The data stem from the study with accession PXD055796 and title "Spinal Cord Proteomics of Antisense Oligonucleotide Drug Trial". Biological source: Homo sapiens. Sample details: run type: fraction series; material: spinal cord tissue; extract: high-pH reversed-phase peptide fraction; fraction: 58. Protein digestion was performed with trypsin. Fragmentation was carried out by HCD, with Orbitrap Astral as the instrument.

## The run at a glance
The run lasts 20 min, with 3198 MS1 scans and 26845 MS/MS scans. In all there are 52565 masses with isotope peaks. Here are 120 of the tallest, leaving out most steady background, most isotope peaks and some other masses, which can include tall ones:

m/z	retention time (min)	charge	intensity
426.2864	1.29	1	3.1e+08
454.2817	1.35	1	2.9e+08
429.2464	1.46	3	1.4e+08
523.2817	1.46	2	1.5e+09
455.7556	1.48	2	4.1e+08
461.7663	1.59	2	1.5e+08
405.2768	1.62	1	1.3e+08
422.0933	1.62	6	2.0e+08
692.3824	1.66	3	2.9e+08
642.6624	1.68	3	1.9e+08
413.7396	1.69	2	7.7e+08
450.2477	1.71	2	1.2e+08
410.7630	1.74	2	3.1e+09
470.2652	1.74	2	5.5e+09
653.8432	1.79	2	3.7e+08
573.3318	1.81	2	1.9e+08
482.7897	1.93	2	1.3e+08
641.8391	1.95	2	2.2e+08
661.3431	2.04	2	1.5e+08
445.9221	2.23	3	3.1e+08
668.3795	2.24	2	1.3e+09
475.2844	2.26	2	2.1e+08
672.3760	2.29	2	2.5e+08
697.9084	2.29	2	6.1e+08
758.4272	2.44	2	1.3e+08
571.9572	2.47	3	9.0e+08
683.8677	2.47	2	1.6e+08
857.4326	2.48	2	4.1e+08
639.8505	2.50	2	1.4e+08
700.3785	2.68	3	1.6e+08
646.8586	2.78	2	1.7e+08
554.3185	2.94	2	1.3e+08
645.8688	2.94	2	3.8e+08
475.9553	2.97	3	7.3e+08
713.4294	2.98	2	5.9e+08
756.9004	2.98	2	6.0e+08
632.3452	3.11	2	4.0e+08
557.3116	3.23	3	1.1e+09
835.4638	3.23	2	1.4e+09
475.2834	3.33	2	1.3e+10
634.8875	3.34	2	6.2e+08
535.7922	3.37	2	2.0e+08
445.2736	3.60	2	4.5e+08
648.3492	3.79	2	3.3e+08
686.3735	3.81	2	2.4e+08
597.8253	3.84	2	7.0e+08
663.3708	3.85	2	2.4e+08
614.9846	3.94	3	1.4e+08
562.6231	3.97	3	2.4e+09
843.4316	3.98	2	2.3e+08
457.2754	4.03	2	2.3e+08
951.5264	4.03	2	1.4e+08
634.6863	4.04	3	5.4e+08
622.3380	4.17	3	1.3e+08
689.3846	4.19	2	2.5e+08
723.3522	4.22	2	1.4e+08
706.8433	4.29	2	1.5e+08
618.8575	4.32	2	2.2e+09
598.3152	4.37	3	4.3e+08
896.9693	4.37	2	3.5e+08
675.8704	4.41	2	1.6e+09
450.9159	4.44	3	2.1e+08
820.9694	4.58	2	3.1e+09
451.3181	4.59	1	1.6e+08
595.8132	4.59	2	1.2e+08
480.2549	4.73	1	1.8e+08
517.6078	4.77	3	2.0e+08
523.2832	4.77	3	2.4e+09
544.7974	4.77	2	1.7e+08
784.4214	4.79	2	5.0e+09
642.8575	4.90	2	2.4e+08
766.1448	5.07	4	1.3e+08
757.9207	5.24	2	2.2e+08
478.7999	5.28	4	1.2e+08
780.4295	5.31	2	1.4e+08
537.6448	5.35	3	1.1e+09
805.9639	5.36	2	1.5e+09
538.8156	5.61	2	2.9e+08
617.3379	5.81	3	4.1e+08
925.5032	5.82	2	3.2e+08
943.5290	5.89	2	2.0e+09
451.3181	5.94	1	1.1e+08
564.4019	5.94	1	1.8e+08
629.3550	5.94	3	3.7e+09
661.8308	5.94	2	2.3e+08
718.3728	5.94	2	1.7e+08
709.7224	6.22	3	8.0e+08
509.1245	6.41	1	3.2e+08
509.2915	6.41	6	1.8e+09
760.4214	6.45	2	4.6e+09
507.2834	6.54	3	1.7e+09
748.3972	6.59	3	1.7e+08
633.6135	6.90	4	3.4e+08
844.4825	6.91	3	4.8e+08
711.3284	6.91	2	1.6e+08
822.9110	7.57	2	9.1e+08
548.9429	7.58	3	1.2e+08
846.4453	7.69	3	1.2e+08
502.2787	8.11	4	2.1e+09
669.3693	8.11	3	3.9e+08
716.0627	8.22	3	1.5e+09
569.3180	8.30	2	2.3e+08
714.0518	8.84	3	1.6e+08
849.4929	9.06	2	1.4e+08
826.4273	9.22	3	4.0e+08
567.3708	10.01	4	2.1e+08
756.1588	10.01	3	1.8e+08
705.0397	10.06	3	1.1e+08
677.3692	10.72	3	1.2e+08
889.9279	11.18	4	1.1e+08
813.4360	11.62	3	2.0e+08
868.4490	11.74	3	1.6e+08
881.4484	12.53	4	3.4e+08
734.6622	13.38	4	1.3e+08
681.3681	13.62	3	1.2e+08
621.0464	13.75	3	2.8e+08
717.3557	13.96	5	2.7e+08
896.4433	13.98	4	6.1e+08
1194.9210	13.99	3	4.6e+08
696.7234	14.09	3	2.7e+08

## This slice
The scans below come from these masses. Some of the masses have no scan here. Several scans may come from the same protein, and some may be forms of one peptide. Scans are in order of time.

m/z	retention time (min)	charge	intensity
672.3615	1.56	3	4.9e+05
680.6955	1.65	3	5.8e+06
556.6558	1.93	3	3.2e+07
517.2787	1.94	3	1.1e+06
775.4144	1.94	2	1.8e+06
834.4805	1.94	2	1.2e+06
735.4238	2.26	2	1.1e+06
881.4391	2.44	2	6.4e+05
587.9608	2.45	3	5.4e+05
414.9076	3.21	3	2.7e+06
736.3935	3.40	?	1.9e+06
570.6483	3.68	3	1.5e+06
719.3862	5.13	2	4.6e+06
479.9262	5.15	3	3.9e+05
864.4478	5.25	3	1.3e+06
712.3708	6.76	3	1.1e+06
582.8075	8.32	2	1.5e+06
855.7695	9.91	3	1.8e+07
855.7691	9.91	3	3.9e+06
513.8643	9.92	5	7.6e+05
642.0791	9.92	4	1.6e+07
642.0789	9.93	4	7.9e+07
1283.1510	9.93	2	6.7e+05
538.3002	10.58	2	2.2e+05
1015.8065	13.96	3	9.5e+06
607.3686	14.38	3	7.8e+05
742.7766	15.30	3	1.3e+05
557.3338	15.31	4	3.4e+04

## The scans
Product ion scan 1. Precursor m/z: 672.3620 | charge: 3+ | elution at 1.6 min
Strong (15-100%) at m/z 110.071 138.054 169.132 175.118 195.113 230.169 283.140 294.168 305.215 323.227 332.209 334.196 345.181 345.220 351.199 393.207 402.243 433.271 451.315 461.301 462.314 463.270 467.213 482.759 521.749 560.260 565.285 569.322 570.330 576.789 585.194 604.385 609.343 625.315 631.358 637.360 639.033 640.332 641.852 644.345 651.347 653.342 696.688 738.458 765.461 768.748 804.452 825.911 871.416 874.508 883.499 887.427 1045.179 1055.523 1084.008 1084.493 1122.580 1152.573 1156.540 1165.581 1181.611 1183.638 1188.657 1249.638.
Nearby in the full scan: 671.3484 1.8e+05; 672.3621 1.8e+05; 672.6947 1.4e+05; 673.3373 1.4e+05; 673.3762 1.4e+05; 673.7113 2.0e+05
Assigned peaks:
- y(1) +R, 175.118
- y(3) +QV, 402.243
- y(5) +QN, 644.345
- y(7) +QN(+0.98), 887.427
- y(9) +PA, 1055.523
- y(10) +P, 1152.573
- y(10)^2+, 576.789
- y(11)^2+ +P, 625.315
- b(1) +(+304.21)-Q, 433.271
- b(2) +H, 570.330
- b(3)^2+ +P, 334.196
- imm. H, 110.071
- tag ion, 305.215
Top hit: (+304.21)-QHPVPPPAQN(+0.98)QNQVR
Certainty: likely, 65%
Alternative assignments: (+304.21)-QHPVPPPAQNQN(+0.98)QVR - long shot, 20%; (+304.21)-QHPVPPPAQ(+0.98)NQNQVR - long shot, 10%

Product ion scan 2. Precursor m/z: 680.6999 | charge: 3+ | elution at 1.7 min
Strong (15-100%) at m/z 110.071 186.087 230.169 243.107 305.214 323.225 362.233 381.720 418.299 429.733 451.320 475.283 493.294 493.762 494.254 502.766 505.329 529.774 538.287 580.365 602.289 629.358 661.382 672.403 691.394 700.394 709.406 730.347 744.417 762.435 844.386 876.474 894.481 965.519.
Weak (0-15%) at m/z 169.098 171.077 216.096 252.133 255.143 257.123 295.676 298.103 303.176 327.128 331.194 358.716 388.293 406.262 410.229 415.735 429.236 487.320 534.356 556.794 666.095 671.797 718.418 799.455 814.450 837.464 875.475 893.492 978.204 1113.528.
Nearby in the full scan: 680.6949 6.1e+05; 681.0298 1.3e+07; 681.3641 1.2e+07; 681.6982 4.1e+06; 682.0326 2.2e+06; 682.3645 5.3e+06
Assigned peaks:
- y(1) +K(+304.21), 451.320
- y(2) +E, 580.365
- y(3) +E, 709.406
- y(4) +Q, 837.464
- y(5) +G, 894.481
- y(6) +A, 965.519
- b(1) +(+304.21)-T, 406.262
- b(2) +S, 493.294
- b(4) +PA, 661.382
- b(5) +T, 762.435
- b(6) +N, 876.474
- y(3)-H2O, 691.394
- y(4)-H2O^2+, 410.229
- b(2)-H2O, 475.283
- b(5)-H2O, 744.417
- internal-AGQ, 257.123
- tag ion, 305.214
Top hit: (+304.21)-TSPATNQAAGQEEK(+304.21)
Certainty: near certain, 99%
Alternative assignments: n/a

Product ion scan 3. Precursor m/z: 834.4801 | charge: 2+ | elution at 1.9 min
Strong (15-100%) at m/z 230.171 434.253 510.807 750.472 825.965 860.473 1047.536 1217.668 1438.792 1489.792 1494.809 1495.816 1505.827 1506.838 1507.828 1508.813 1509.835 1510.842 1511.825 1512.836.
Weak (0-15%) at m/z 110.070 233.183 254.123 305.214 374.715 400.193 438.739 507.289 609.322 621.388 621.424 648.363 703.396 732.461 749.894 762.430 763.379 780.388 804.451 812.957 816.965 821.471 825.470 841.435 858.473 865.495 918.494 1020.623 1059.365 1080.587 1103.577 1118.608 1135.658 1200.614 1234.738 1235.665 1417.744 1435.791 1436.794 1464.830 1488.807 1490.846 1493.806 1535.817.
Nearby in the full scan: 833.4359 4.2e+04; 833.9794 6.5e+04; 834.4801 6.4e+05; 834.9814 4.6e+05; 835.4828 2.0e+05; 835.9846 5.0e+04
Assigned peaks:
- y(3) +GLK(+304.21), 621.424
- y(4) +E, 750.472
- y(6) +RN, 1020.623
- y(6)^2+, 510.807
- y(7) +D, 1135.658
- b(1) +(+304.21)-E, 434.253
- b(3) +VD, 648.363
- b(4) +R, 804.451
- b(5) +N, 918.494
- b(6) +E, 1047.536
- b(8) +GL, 1217.668
- b(8)^2+, 609.322
- y(4)-H2O, 732.461
- y(7)-NH3, 1118.608
- b(8)-NH3, 1200.614
- precursor-H2O^2+, 825.470
- precursor-NH3^2+, 825.965
- internal-RNE, 400.193
- tag ion, 305.214
Top hit: (+304.21)-EVDRNEGLK(+304.21)
Certainty: near certain, 99%
Alternative assignments: n/a

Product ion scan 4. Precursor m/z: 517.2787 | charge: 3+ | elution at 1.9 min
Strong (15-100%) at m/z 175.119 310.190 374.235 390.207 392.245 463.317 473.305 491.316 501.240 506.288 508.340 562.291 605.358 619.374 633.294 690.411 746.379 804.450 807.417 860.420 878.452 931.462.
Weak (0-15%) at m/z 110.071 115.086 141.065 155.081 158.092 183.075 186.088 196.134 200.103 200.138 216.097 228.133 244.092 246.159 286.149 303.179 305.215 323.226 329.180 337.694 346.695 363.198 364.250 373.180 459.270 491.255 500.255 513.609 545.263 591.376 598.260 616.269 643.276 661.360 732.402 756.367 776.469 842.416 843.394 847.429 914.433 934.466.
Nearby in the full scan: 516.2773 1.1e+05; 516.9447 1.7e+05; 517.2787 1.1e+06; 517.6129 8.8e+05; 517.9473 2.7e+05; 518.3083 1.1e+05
Assigned peaks:
- y(1) +R, 175.119
- y(2) +Q, 303.179
- y(3) +S, 390.207
- y(5) +DQ, 633.294
- y(6) +L, 746.379
- y(7) +N, 860.420
- y(8) +A, 931.462
- b(1) +(+304.21)-S, 392.245
- b(2) +V, 491.316
- b(3) +Q, 619.374
- b(4) +A, 690.411
- b(5) +N, 804.450
- y(1)-NH3, 158.092
- y(2)-NH3, 286.149
- y(3)-NH3, 373.180
- y(4)-H2O, 500.255
- y(4)-NH3, 501.240
- y(5)-NH3, 616.269
- y(7)-H2O, 842.416
- y(7)-NH3, 843.394
- y(8)-NH3, 914.433
- b(2)-H2O, 473.305
- a(1), 364.250
- a(2), 463.317
- a(3), 591.376
- internal-AN, 186.088
- internal-QA, 200.103
- internal-VQ-CO, 200.138
- internal-QS, 216.097
- internal-VQ, 228.133
- internal-DQ, 244.092
- tag ion, 305.215
Top hit: (+304.21)-SVQANLDQSQR
Certainty: near certain, 99%
Alternative assignments: n/a

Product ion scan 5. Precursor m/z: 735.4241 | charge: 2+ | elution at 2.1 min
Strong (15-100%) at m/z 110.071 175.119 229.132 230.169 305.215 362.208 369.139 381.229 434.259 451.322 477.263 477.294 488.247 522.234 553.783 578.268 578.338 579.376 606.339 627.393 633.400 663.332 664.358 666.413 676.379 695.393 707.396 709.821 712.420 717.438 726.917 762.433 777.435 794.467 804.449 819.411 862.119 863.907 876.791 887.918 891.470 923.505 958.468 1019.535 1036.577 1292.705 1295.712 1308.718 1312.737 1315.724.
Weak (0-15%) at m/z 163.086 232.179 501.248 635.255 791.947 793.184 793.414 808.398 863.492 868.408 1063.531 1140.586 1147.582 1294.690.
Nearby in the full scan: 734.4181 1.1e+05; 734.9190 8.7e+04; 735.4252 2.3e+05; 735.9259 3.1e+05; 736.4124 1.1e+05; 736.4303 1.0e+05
Assigned peaks:
- y(1) +K(+304.21), 451.322
- y(2) +Q, 579.376
- y(3) +S, 666.413
- y(4) +Q, 794.467
- y(5) +E, 923.505
- y(6) +L, 1036.577
- b(1) +(+304.21)-E, 434.259
- b(3) +LE, 676.379
- b(4) +Q, 804.449
- b(5) +S, 891.470
- b(6) +Q, 1019.535
- y(4)-NH3, 777.435
- precursor-NH3^2+, 726.917
- tag ion, 305.215
Top hit: (+304.21)-ELEQSQK(+304.21)
Certainty: near certain, 99%
Alternative assignments: n/a

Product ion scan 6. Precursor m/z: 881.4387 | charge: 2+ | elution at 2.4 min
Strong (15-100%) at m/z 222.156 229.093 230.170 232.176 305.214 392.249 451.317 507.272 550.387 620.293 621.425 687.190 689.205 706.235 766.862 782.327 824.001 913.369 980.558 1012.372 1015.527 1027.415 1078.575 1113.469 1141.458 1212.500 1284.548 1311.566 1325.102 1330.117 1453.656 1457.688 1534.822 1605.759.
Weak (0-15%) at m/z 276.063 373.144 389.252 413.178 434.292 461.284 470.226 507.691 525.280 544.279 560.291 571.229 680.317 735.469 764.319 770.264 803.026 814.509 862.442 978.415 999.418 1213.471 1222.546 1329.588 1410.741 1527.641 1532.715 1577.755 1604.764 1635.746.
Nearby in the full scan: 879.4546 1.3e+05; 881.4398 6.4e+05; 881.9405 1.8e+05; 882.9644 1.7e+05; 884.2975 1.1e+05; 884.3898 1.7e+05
Assigned peaks:
- y(1) +K(+304.21), 451.317
- y(2) +V, 550.387
- y(3) +A, 621.425
- y(4) +N, 735.469
- y(6) +MN, 980.558
- b(1) +(+304.21)-S, 392.249
- b(2) +D, 507.272
- b(4) +C(+57.02)D, 782.327
- b(5) +M, 913.369
- b(6) +N, 1027.415
- b(7) +N, 1141.458
- b(8) +A, 1212.500
- b(9) +V, 1311.566
- y(1)-NH3, 434.292
- b(4)-H2O, 764.319
- a(6), 999.418
- a(7), 1113.469
- internal-NN, 229.093
- internal-DC(+57.02), 276.063
- tag ion, 305.214
Top hit: (+304.21)-SDC(+57.02)DMNNAVK(+304.21)
Certainty: near certain, 99%
Alternative assignments: n/a

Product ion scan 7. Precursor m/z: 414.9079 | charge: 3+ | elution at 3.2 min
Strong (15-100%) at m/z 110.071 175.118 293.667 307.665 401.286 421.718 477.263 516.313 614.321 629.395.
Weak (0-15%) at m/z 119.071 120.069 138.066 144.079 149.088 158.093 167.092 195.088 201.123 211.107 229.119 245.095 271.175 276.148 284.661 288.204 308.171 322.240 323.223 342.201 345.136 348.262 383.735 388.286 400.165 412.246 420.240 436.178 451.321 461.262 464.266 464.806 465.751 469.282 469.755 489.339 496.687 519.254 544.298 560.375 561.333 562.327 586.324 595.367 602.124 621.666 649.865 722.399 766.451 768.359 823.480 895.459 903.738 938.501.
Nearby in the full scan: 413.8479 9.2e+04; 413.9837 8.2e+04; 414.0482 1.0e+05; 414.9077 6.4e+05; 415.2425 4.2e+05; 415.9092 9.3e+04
Assigned peaks:
- y(1) +R, 175.118
- y(2) +I, 288.204
- y(3) +I, 401.286
- y(4) +D, 516.313
- y(5) +I, 629.395
- y(6) +H, 766.451
- y(6)^2+, 383.735
- y(7) +G, 823.480
- y(7)^2+, 412.246
- b(1) +(+304.21)-N(+0.98), 420.240
- b(2) +G, 477.263
- b(3) +H, 614.321
- b(3)^2+, 307.665
- b(5)^2+ +ID, 421.718
- y(1)-NH3, 158.093
- y(2)-NH3, 271.175
- b(6)-NH3, 938.501
- b(6)-NH3^2+, 469.755
- a(3), 586.324
- internal-GH-CO, 167.092
- internal-GH, 195.088
- internal-ID-CO, 201.123
- internal-ID, 229.119
- internal-GHI, 308.171
- internal-IDI, 342.201
- imm. H, 110.071
Top hit: (+304.21)-N(+0.98)GHIDIIR
Certainty: near certain, 99%
Alternative assignments: n/a

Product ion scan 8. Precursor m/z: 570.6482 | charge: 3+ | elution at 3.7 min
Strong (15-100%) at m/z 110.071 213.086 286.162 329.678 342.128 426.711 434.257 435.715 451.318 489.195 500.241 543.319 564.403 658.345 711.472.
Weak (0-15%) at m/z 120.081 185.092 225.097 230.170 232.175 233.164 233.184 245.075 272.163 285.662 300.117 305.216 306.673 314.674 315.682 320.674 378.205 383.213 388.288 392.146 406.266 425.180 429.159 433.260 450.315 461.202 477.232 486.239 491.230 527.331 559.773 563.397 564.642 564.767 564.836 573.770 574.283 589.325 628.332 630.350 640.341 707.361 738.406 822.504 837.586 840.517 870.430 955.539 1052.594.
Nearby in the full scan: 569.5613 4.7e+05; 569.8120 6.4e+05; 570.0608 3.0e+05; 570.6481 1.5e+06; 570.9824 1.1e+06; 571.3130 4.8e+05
Assigned peaks:
- y(1) +K(+304.21), 451.318
- y(2) +I, 564.403
- y(3) +F, 711.472
- y(4) +E, 840.517
- y(5) +D, 955.539
- y(6) +P, 1052.594
- b(1) +(+304.21)-E, 434.257
- b(2)^2+ +H, 286.162
- b(3) +S, 658.345
- b(3)^2+, 329.678
- b(4)^2+ +P, 378.205
- b(5) +D, 870.430
- b(5)^2+, 435.715
- b(6)^2+ +E, 500.241
- b(7)^2+ +F, 573.770
- y(4)-H2O, 822.504
- b(3)-H2O, 640.341
- b(3)-H2O^2+, 320.674
- b(5)-H2O^2+, 426.711
- b(6)-H2O^2+, 491.230
- b(7)-H2O^2+, 564.767
- a(1), 406.266
- a(2), 543.319
- a(3), 630.350
- precursor-H2O^3+, 564.642
- internal-SP, 185.092
- internal-PD, 213.086
- internal-HS, 225.097
- internal-DE, 245.075
- internal-SPD, 300.117
- internal-PDE, 342.128
- internal-DEF, 392.146
- internal-SPDE, 429.159
- internal-PDEF, 489.195
- imm. H, 110.071
- imm. F, 120.081
- tag ion, 305.216
Top hit: (+304.21)-EHSPDEFIK(+304.21)
Certainty: near certain, 99%
Alternative assignments: n/a

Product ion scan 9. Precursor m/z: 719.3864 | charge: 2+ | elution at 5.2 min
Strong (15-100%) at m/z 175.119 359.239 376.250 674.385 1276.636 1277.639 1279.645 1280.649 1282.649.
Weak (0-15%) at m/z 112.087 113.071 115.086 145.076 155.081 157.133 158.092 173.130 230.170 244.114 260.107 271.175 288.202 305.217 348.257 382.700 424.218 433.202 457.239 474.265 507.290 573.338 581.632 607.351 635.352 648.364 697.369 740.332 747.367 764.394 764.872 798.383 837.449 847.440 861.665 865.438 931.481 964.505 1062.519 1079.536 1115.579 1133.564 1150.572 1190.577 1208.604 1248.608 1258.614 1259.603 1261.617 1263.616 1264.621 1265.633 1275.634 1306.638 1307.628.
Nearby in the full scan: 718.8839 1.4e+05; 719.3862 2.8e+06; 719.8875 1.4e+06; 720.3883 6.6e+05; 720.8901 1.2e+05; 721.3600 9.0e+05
Assigned peaks:
- y(1) +R, 175.119
- y(2) +L, 288.202
- y(3) +A, 359.239
- y(4) +D, 474.265
- y(5) +V, 573.338
- y(6) +T, 674.385
- y(8) +QE, 931.481
- y(9) +M, 1062.519
- b(1) +(+304.21)-A, 376.250
- b(2) +M, 507.290
- b(3) +Q, 635.352
- b(4) +E, 764.394
- b(5) +T, 865.438
- b(6) +V, 964.505
- b(7) +D, 1079.536
- b(8) +A, 1150.572
- y(1)-NH3, 158.092
- y(2)-NH3, 271.175
- y(4)-NH3, 457.239
- b(4)-NH3, 747.367
- a(1), 348.257
- a(3), 607.351
- a(5), 837.449
- internal-MQ, 260.107
- imm. R-NH3, 112.087
Top hit: (+304.21)-AMQETVDALR
Certainty: near certain, 99%
Alternative assignments: n/a

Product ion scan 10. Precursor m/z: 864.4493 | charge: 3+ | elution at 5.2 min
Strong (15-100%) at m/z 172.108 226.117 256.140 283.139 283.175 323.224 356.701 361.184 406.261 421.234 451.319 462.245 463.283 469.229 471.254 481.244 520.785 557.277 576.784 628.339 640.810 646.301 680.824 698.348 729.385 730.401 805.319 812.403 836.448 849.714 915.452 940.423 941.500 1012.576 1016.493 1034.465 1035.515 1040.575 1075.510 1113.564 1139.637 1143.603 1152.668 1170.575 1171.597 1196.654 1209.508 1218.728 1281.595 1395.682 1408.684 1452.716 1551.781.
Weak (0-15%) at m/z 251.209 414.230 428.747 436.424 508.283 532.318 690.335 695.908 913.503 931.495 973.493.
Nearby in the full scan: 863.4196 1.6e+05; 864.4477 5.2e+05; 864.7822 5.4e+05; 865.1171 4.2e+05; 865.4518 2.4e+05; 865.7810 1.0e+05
Assigned peaks:
- y(3) +GER, 361.184
- y(6) +GPI, 628.339
- y(7) +T, 729.385
- y(9) +GE, 915.452
- y(10) +T, 1016.493
- y(11) +P, 1113.564
- y(11)^2+, 557.277
- y(12) +G, 1170.575
- y(14) +PQ, 1395.682
- y(14)^2+, 698.348
- y(15) +G, 1452.716
- y(16) +V, 1551.781
- b(1) +(+304.21)-T, 406.261
- b(2) +G, 463.283
- b(5) +PP(+15.99)G, 730.401
- b(8) +PGG, 941.500
- b(9) +V, 1040.575
- b(10) +V, 1139.637
- b(11) +G, 1196.654
- y(12)-H2O^2+, 576.784
- y(13)-NH3, 1281.595
- y(13)-H2O^2+, 640.810
- a(8), 913.503
- a(9), 1012.576
- internal-PQ, 226.117
- internal-GPQ, 283.139
Top hit: (+304.21)-TGPP(+15.99)GPGGVVGPQGPTGETGPIGER
Certainty: likely, 65%
Alternative assignments: another sequence or form - long shot, 35%

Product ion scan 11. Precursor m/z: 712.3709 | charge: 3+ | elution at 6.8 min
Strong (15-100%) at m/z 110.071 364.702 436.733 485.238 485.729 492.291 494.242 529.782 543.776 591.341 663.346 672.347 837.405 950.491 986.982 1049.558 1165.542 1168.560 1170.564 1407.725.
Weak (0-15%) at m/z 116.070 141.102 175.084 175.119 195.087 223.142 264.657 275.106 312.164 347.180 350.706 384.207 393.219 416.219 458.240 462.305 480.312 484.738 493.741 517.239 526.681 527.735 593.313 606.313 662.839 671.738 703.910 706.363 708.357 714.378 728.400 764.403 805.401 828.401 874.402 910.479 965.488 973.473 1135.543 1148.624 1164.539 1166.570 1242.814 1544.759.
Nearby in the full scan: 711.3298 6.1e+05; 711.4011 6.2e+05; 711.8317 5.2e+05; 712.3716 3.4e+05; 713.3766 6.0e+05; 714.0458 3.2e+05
Assigned peaks:
- y(1) +R, 175.119
- y(4) +FGL, 492.291
- y(6) +TD, 708.357
- y(7) +E, 837.405
- y(8) +I, 950.491
- y(9) +V, 1049.558
- y(10) +V, 1148.624
- y(13) +GSD, 1407.725
- y(14) +H, 1544.759
- b(3) +(+304.21)-ASQ, 591.341
- b(4) +H, 728.400
- b(4)^2+, 364.702
- b(5)^2+ +G, 393.219
- b(6)^2+ +S, 436.733
- b(7)^2+ +D, 494.242
- b(8)^2+ +V, 543.776
- b(9)^2+ +V, 593.313
- b(11)^2+ +IE, 714.378
- y(15)-NH3^2+, 828.401
- b(5)-H2O^2+, 384.207
- b(7)-H2O^2+, 485.238
- b(7)-NH3^2+, 485.729
- precursor-H2O^3+, 706.363
- internal-HG, 195.087
- imm. H, 110.071
Top hit: (+304.21)-ASQHGSDVVIETDFGLR
Certainty: near certain, 99%
Alternative assignments: n/a

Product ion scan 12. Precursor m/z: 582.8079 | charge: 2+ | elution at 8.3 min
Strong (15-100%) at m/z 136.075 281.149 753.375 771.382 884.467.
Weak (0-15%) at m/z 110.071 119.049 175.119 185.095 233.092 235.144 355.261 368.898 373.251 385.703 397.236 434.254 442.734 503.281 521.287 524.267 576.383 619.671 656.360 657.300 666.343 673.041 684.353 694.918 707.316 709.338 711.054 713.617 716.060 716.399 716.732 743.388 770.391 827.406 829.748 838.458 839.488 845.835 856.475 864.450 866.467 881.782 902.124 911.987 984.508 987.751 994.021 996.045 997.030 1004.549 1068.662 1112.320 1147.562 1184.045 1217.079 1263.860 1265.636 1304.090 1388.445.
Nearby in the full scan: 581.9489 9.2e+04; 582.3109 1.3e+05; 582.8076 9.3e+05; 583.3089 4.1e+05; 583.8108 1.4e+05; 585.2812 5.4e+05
Assigned peaks:
- y(2) +YV, 281.149
- b(1) +(+304.21)-E, 434.254
- b(2) +S, 521.287
- b(3) +Y, 684.353
- b(4) +S, 771.382
- b(5) +I, 884.467
- b(2)-H2O, 503.281
- b(3)-H2O, 666.343
- b(4)-H2O, 753.375
- a(3), 656.360
- a(4), 743.388
- a(5), 856.475
- imm. Y, 136.075
Top hit: (+304.21)-ESYSIYV
Certainty: very likely, 95%
Alternative assignments: n/a

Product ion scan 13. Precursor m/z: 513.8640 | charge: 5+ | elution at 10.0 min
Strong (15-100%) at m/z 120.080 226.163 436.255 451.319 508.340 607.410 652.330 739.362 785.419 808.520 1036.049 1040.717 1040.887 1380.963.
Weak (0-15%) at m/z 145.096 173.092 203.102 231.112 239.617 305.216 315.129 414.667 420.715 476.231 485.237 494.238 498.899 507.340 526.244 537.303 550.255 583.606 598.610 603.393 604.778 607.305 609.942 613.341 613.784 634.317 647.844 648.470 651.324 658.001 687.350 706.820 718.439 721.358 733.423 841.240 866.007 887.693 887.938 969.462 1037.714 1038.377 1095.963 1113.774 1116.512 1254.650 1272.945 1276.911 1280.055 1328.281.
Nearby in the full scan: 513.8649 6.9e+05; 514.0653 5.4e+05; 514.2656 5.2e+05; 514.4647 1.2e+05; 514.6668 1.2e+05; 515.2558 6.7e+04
Assigned peaks:
- y(1) +K(+304.21), 451.319
- y(1)^2+, 226.163
- y(2) +G, 508.340
- y(3) +V, 607.410
- b(1) +(+304.21)-M, 436.255
- b(2) +T, 537.303
- b(3) +D, 652.330
- b(4) +S, 739.362
- b(7) +FTE, 1116.512
- y(4)-H2O, 718.439
- b(3)-H2O, 634.317
- b(4)-H2O, 721.358
- b(6)-H2O, 969.462
- internal-QAD, 315.129
- imm. F, 120.080
- tag ion, 305.216
Top hit: (+304.21)-MTDSFTEQADQVTAEVGK(+304.21)
Certainty: very likely, 90%
Alternative assignments: n/a

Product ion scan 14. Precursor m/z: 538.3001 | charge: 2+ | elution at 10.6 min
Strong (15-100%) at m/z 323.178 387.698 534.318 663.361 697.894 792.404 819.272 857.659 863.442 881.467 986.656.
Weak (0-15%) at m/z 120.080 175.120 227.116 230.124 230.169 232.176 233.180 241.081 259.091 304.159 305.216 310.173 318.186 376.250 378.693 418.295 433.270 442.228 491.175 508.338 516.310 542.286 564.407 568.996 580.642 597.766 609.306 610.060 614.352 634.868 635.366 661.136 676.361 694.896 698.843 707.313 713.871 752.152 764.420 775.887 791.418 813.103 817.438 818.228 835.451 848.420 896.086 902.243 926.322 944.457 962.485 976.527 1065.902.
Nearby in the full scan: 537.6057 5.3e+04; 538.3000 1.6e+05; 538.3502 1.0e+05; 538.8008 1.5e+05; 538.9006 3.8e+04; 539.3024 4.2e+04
Assigned peaks:
- b(1) +(+304.21)-A, 376.250
- b(2) +G, 433.270
- b(3) +T, 534.318
- b(4) +E, 663.361
- b(3)-H2O, 516.310
- a(4), 635.366
Top hit: (+304.21)-AGTEPSLP
Certainty: very likely, 85%
Alternative assignments: another sequence or form - long shot, 15%

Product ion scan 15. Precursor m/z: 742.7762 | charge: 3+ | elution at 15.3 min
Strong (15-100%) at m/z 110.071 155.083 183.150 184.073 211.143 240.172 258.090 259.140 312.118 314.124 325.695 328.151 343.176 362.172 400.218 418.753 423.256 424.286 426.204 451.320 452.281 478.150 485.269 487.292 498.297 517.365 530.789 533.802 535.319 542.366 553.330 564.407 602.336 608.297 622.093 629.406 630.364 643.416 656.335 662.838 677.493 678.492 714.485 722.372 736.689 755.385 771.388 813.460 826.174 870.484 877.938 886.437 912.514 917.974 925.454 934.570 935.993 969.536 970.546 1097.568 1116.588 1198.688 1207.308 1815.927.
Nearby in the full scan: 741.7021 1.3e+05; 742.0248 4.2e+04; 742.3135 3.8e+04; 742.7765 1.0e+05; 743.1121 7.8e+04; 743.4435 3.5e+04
Assigned peaks:
- y(1) +K(+304.21), 451.320
- y(2) +L, 564.407
- y(3) +I, 677.493
- y(5) +PC(+57.02), 934.570
- y(8)^2+ +PII, 629.406
- b(1) +(+304.21)-F, 452.281
- b(2) +T, 553.330
- b(5) +PYV, 912.514
- b(6) +G, 969.536
- b(2)-H2O, 535.319
- a(1), 424.286
- internal-TPY, 362.172
Top hit: (+304.21)-FTPYVGPIIPC(+57.02)ILK(+304.21)
Certainty: near certain, 99%
Alternative assignments: n/a

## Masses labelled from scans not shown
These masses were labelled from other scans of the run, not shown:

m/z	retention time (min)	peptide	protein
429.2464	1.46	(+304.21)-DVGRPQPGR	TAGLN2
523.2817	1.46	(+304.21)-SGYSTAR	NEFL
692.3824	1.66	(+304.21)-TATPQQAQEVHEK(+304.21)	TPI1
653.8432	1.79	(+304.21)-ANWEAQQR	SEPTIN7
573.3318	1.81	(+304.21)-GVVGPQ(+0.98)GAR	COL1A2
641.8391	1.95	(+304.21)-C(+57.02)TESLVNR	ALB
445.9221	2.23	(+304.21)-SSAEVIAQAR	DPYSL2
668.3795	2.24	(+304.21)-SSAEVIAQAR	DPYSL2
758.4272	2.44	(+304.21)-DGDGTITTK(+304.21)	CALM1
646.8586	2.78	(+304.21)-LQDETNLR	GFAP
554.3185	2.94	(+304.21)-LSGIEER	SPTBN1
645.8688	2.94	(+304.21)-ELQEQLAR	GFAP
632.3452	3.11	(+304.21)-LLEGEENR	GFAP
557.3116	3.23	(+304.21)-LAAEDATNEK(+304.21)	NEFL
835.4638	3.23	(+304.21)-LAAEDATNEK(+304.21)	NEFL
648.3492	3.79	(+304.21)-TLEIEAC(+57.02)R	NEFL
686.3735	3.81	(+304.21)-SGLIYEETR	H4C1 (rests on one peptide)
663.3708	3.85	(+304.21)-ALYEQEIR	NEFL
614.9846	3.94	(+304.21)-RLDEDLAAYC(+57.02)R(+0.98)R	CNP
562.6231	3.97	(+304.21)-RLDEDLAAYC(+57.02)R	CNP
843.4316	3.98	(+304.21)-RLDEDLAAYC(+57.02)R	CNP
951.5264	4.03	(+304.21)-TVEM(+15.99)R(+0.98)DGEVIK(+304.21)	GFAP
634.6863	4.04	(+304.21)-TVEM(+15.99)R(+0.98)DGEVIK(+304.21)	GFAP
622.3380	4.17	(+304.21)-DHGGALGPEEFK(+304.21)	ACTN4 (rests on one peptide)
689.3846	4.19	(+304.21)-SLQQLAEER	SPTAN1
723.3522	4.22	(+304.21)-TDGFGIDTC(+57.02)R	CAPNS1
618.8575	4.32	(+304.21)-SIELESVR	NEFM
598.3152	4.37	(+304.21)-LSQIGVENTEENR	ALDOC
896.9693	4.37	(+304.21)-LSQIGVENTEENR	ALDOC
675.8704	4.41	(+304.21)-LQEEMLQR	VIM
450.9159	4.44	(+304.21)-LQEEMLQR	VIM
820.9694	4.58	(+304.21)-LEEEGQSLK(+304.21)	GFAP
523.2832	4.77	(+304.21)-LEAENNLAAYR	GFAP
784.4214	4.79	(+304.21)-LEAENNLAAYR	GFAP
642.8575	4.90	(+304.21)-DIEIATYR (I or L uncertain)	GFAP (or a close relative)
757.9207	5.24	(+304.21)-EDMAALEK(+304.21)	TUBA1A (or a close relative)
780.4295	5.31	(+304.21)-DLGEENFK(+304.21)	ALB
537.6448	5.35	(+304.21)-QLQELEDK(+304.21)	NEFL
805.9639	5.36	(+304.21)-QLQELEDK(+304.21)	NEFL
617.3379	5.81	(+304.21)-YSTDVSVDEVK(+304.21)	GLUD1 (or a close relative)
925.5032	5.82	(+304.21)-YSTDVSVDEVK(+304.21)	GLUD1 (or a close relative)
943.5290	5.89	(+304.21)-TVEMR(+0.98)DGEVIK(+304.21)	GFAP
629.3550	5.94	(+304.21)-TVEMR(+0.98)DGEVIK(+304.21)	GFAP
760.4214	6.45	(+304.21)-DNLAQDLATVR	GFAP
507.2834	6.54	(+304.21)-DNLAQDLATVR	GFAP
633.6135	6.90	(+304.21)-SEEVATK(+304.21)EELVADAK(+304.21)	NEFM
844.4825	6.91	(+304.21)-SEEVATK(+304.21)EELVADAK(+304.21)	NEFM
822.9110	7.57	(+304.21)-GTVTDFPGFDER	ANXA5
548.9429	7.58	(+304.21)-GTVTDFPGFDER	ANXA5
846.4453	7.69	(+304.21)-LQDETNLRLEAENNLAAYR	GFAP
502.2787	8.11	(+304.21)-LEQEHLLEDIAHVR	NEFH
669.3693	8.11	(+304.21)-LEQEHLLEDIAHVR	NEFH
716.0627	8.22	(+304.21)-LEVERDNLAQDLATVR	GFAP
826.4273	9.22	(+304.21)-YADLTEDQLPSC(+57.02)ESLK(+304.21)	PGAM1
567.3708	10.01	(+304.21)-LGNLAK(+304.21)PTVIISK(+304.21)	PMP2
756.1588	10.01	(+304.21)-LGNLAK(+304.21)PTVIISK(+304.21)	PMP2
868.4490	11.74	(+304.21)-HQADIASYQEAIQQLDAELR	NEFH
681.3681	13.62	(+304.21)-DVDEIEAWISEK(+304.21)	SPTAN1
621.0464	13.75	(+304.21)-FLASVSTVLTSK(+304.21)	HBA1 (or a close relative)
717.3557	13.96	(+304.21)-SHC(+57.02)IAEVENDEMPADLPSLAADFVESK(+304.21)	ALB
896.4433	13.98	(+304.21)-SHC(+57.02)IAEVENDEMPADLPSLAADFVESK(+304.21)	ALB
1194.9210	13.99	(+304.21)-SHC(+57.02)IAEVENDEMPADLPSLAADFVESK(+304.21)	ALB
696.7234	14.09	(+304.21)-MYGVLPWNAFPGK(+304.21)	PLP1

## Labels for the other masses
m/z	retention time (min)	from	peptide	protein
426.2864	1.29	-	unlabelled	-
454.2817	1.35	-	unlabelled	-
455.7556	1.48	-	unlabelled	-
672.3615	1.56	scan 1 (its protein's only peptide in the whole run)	(+304.21)-QHPVPPPAQN(+0.98)QNQVR (site uncertain)	ZYX (rests on one peptide)
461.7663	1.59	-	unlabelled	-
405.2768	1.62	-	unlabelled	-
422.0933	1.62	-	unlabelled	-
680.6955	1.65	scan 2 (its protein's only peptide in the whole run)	(+304.21)-TSPATNQAAGQEEK(+304.21)	PCP4L1 (rests on one peptide)
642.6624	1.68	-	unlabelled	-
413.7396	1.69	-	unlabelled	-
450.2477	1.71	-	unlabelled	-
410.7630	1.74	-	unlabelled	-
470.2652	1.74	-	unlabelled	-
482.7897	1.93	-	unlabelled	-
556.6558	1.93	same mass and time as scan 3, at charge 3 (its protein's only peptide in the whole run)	(+304.21)-EVDRNEGLK(+304.21)	RAB18 (rests on one peptide)
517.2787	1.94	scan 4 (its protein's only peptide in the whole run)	(+304.21)-SVQANLDQSQR	INF2 (rests on one peptide)
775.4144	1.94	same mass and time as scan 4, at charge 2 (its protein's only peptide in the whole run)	(+304.21)-SVQANLDQSQR	INF2 (rests on one peptide)
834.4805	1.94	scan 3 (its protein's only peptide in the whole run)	(+304.21)-EVDRNEGLK(+304.21)	RAB18 (rests on one peptide)
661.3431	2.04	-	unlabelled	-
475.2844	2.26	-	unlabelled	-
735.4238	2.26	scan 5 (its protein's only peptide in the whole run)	(+304.21)-ELEQSQK(+304.21)	MPRIP (rests on one peptide)
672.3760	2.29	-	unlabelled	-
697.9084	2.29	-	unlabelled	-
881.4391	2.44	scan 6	(+304.21)-SDC(+57.02)DMNNAVK(+304.21)	ALDH9A1
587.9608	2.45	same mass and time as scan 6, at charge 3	(+304.21)-SDC(+57.02)DMNNAVK(+304.21)	ALDH9A1
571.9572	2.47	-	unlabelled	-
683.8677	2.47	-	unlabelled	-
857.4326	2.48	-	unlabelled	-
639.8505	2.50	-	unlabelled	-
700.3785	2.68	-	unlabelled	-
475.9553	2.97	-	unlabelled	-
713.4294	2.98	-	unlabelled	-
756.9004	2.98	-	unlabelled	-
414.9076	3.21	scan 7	(+304.21)-N(+0.98)GHIDIIR	CASKIN1
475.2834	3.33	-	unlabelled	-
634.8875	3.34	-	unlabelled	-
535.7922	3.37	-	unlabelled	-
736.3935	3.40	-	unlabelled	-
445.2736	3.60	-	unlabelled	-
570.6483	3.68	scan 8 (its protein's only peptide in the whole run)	(+304.21)-EHSPDEFIK(+304.21)	NMI (rests on one peptide)
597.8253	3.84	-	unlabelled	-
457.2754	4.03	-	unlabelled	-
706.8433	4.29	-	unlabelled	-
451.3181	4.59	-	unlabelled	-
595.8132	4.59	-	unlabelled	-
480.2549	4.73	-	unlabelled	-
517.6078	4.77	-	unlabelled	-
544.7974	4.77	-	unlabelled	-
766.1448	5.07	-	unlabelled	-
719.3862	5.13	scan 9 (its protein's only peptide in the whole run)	(+304.21)-AMQETVDALR	KIF21A (rests on one peptide)
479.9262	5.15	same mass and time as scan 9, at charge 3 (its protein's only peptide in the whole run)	(+304.21)-AMQETVDALR	KIF21A (rests on one peptide)
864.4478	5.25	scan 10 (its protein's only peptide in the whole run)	(+304.21)-TGPP(+15.99)GPGGVVGPQGPTGETGPIGER (uncertain)	COL11A1, if the peptide is right (rests on one peptide)
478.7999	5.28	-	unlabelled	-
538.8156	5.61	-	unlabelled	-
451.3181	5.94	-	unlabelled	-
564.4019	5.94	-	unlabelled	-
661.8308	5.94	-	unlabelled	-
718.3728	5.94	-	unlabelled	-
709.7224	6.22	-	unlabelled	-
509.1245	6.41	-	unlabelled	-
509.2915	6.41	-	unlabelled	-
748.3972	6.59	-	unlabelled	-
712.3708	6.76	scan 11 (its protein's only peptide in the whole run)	(+304.21)-ASQHGSDVVIETDFGLR	FCGBP (rests on one peptide)
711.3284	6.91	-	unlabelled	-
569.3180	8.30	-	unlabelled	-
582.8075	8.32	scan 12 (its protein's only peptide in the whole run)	(+304.21)-ESYSIYV	H2BC11 (or a close relative) (rests on one peptide)
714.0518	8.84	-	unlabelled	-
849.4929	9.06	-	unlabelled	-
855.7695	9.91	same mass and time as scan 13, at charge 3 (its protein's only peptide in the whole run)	(+304.21)-MTDSFTEQADQVTAEVGK(+304.21)	QDPR (rests on one peptide)
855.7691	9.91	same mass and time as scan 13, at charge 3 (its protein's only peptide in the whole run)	(+304.21)-MTDSFTEQADQVTAEVGK(+304.21)	QDPR (rests on one peptide)
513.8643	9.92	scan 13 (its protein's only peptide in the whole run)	(+304.21)-MTDSFTEQADQVTAEVGK(+304.21)	QDPR (rests on one peptide)
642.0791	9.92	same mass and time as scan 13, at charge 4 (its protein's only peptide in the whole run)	(+304.21)-MTDSFTEQADQVTAEVGK(+304.21)	QDPR (rests on one peptide)
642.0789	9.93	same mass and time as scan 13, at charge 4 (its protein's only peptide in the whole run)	(+304.21)-MTDSFTEQADQVTAEVGK(+304.21)	QDPR (rests on one peptide)
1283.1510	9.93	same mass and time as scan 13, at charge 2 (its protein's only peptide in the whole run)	(+304.21)-MTDSFTEQADQVTAEVGK(+304.21)	QDPR (rests on one peptide)
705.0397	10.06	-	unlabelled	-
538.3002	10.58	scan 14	(+304.21)-AGTEPSLP	CASKIN1
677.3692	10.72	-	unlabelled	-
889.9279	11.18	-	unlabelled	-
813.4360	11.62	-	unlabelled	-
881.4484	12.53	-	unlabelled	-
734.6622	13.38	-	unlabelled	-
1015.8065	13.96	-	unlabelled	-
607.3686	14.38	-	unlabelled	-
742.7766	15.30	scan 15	(+304.21)-FTPYVGPIIPC(+57.02)ILK(+304.21)	GCN1
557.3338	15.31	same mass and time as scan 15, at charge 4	(+304.21)-FTPYVGPIIPC(+57.02)ILK(+304.21)	GCN1

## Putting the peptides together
- Scans 7 and 14: 2 peptides of Caskin-1 (CASKIN1, Q8WXD9). These scans cover residues 199-206 and 353-360 of its 1431 residues.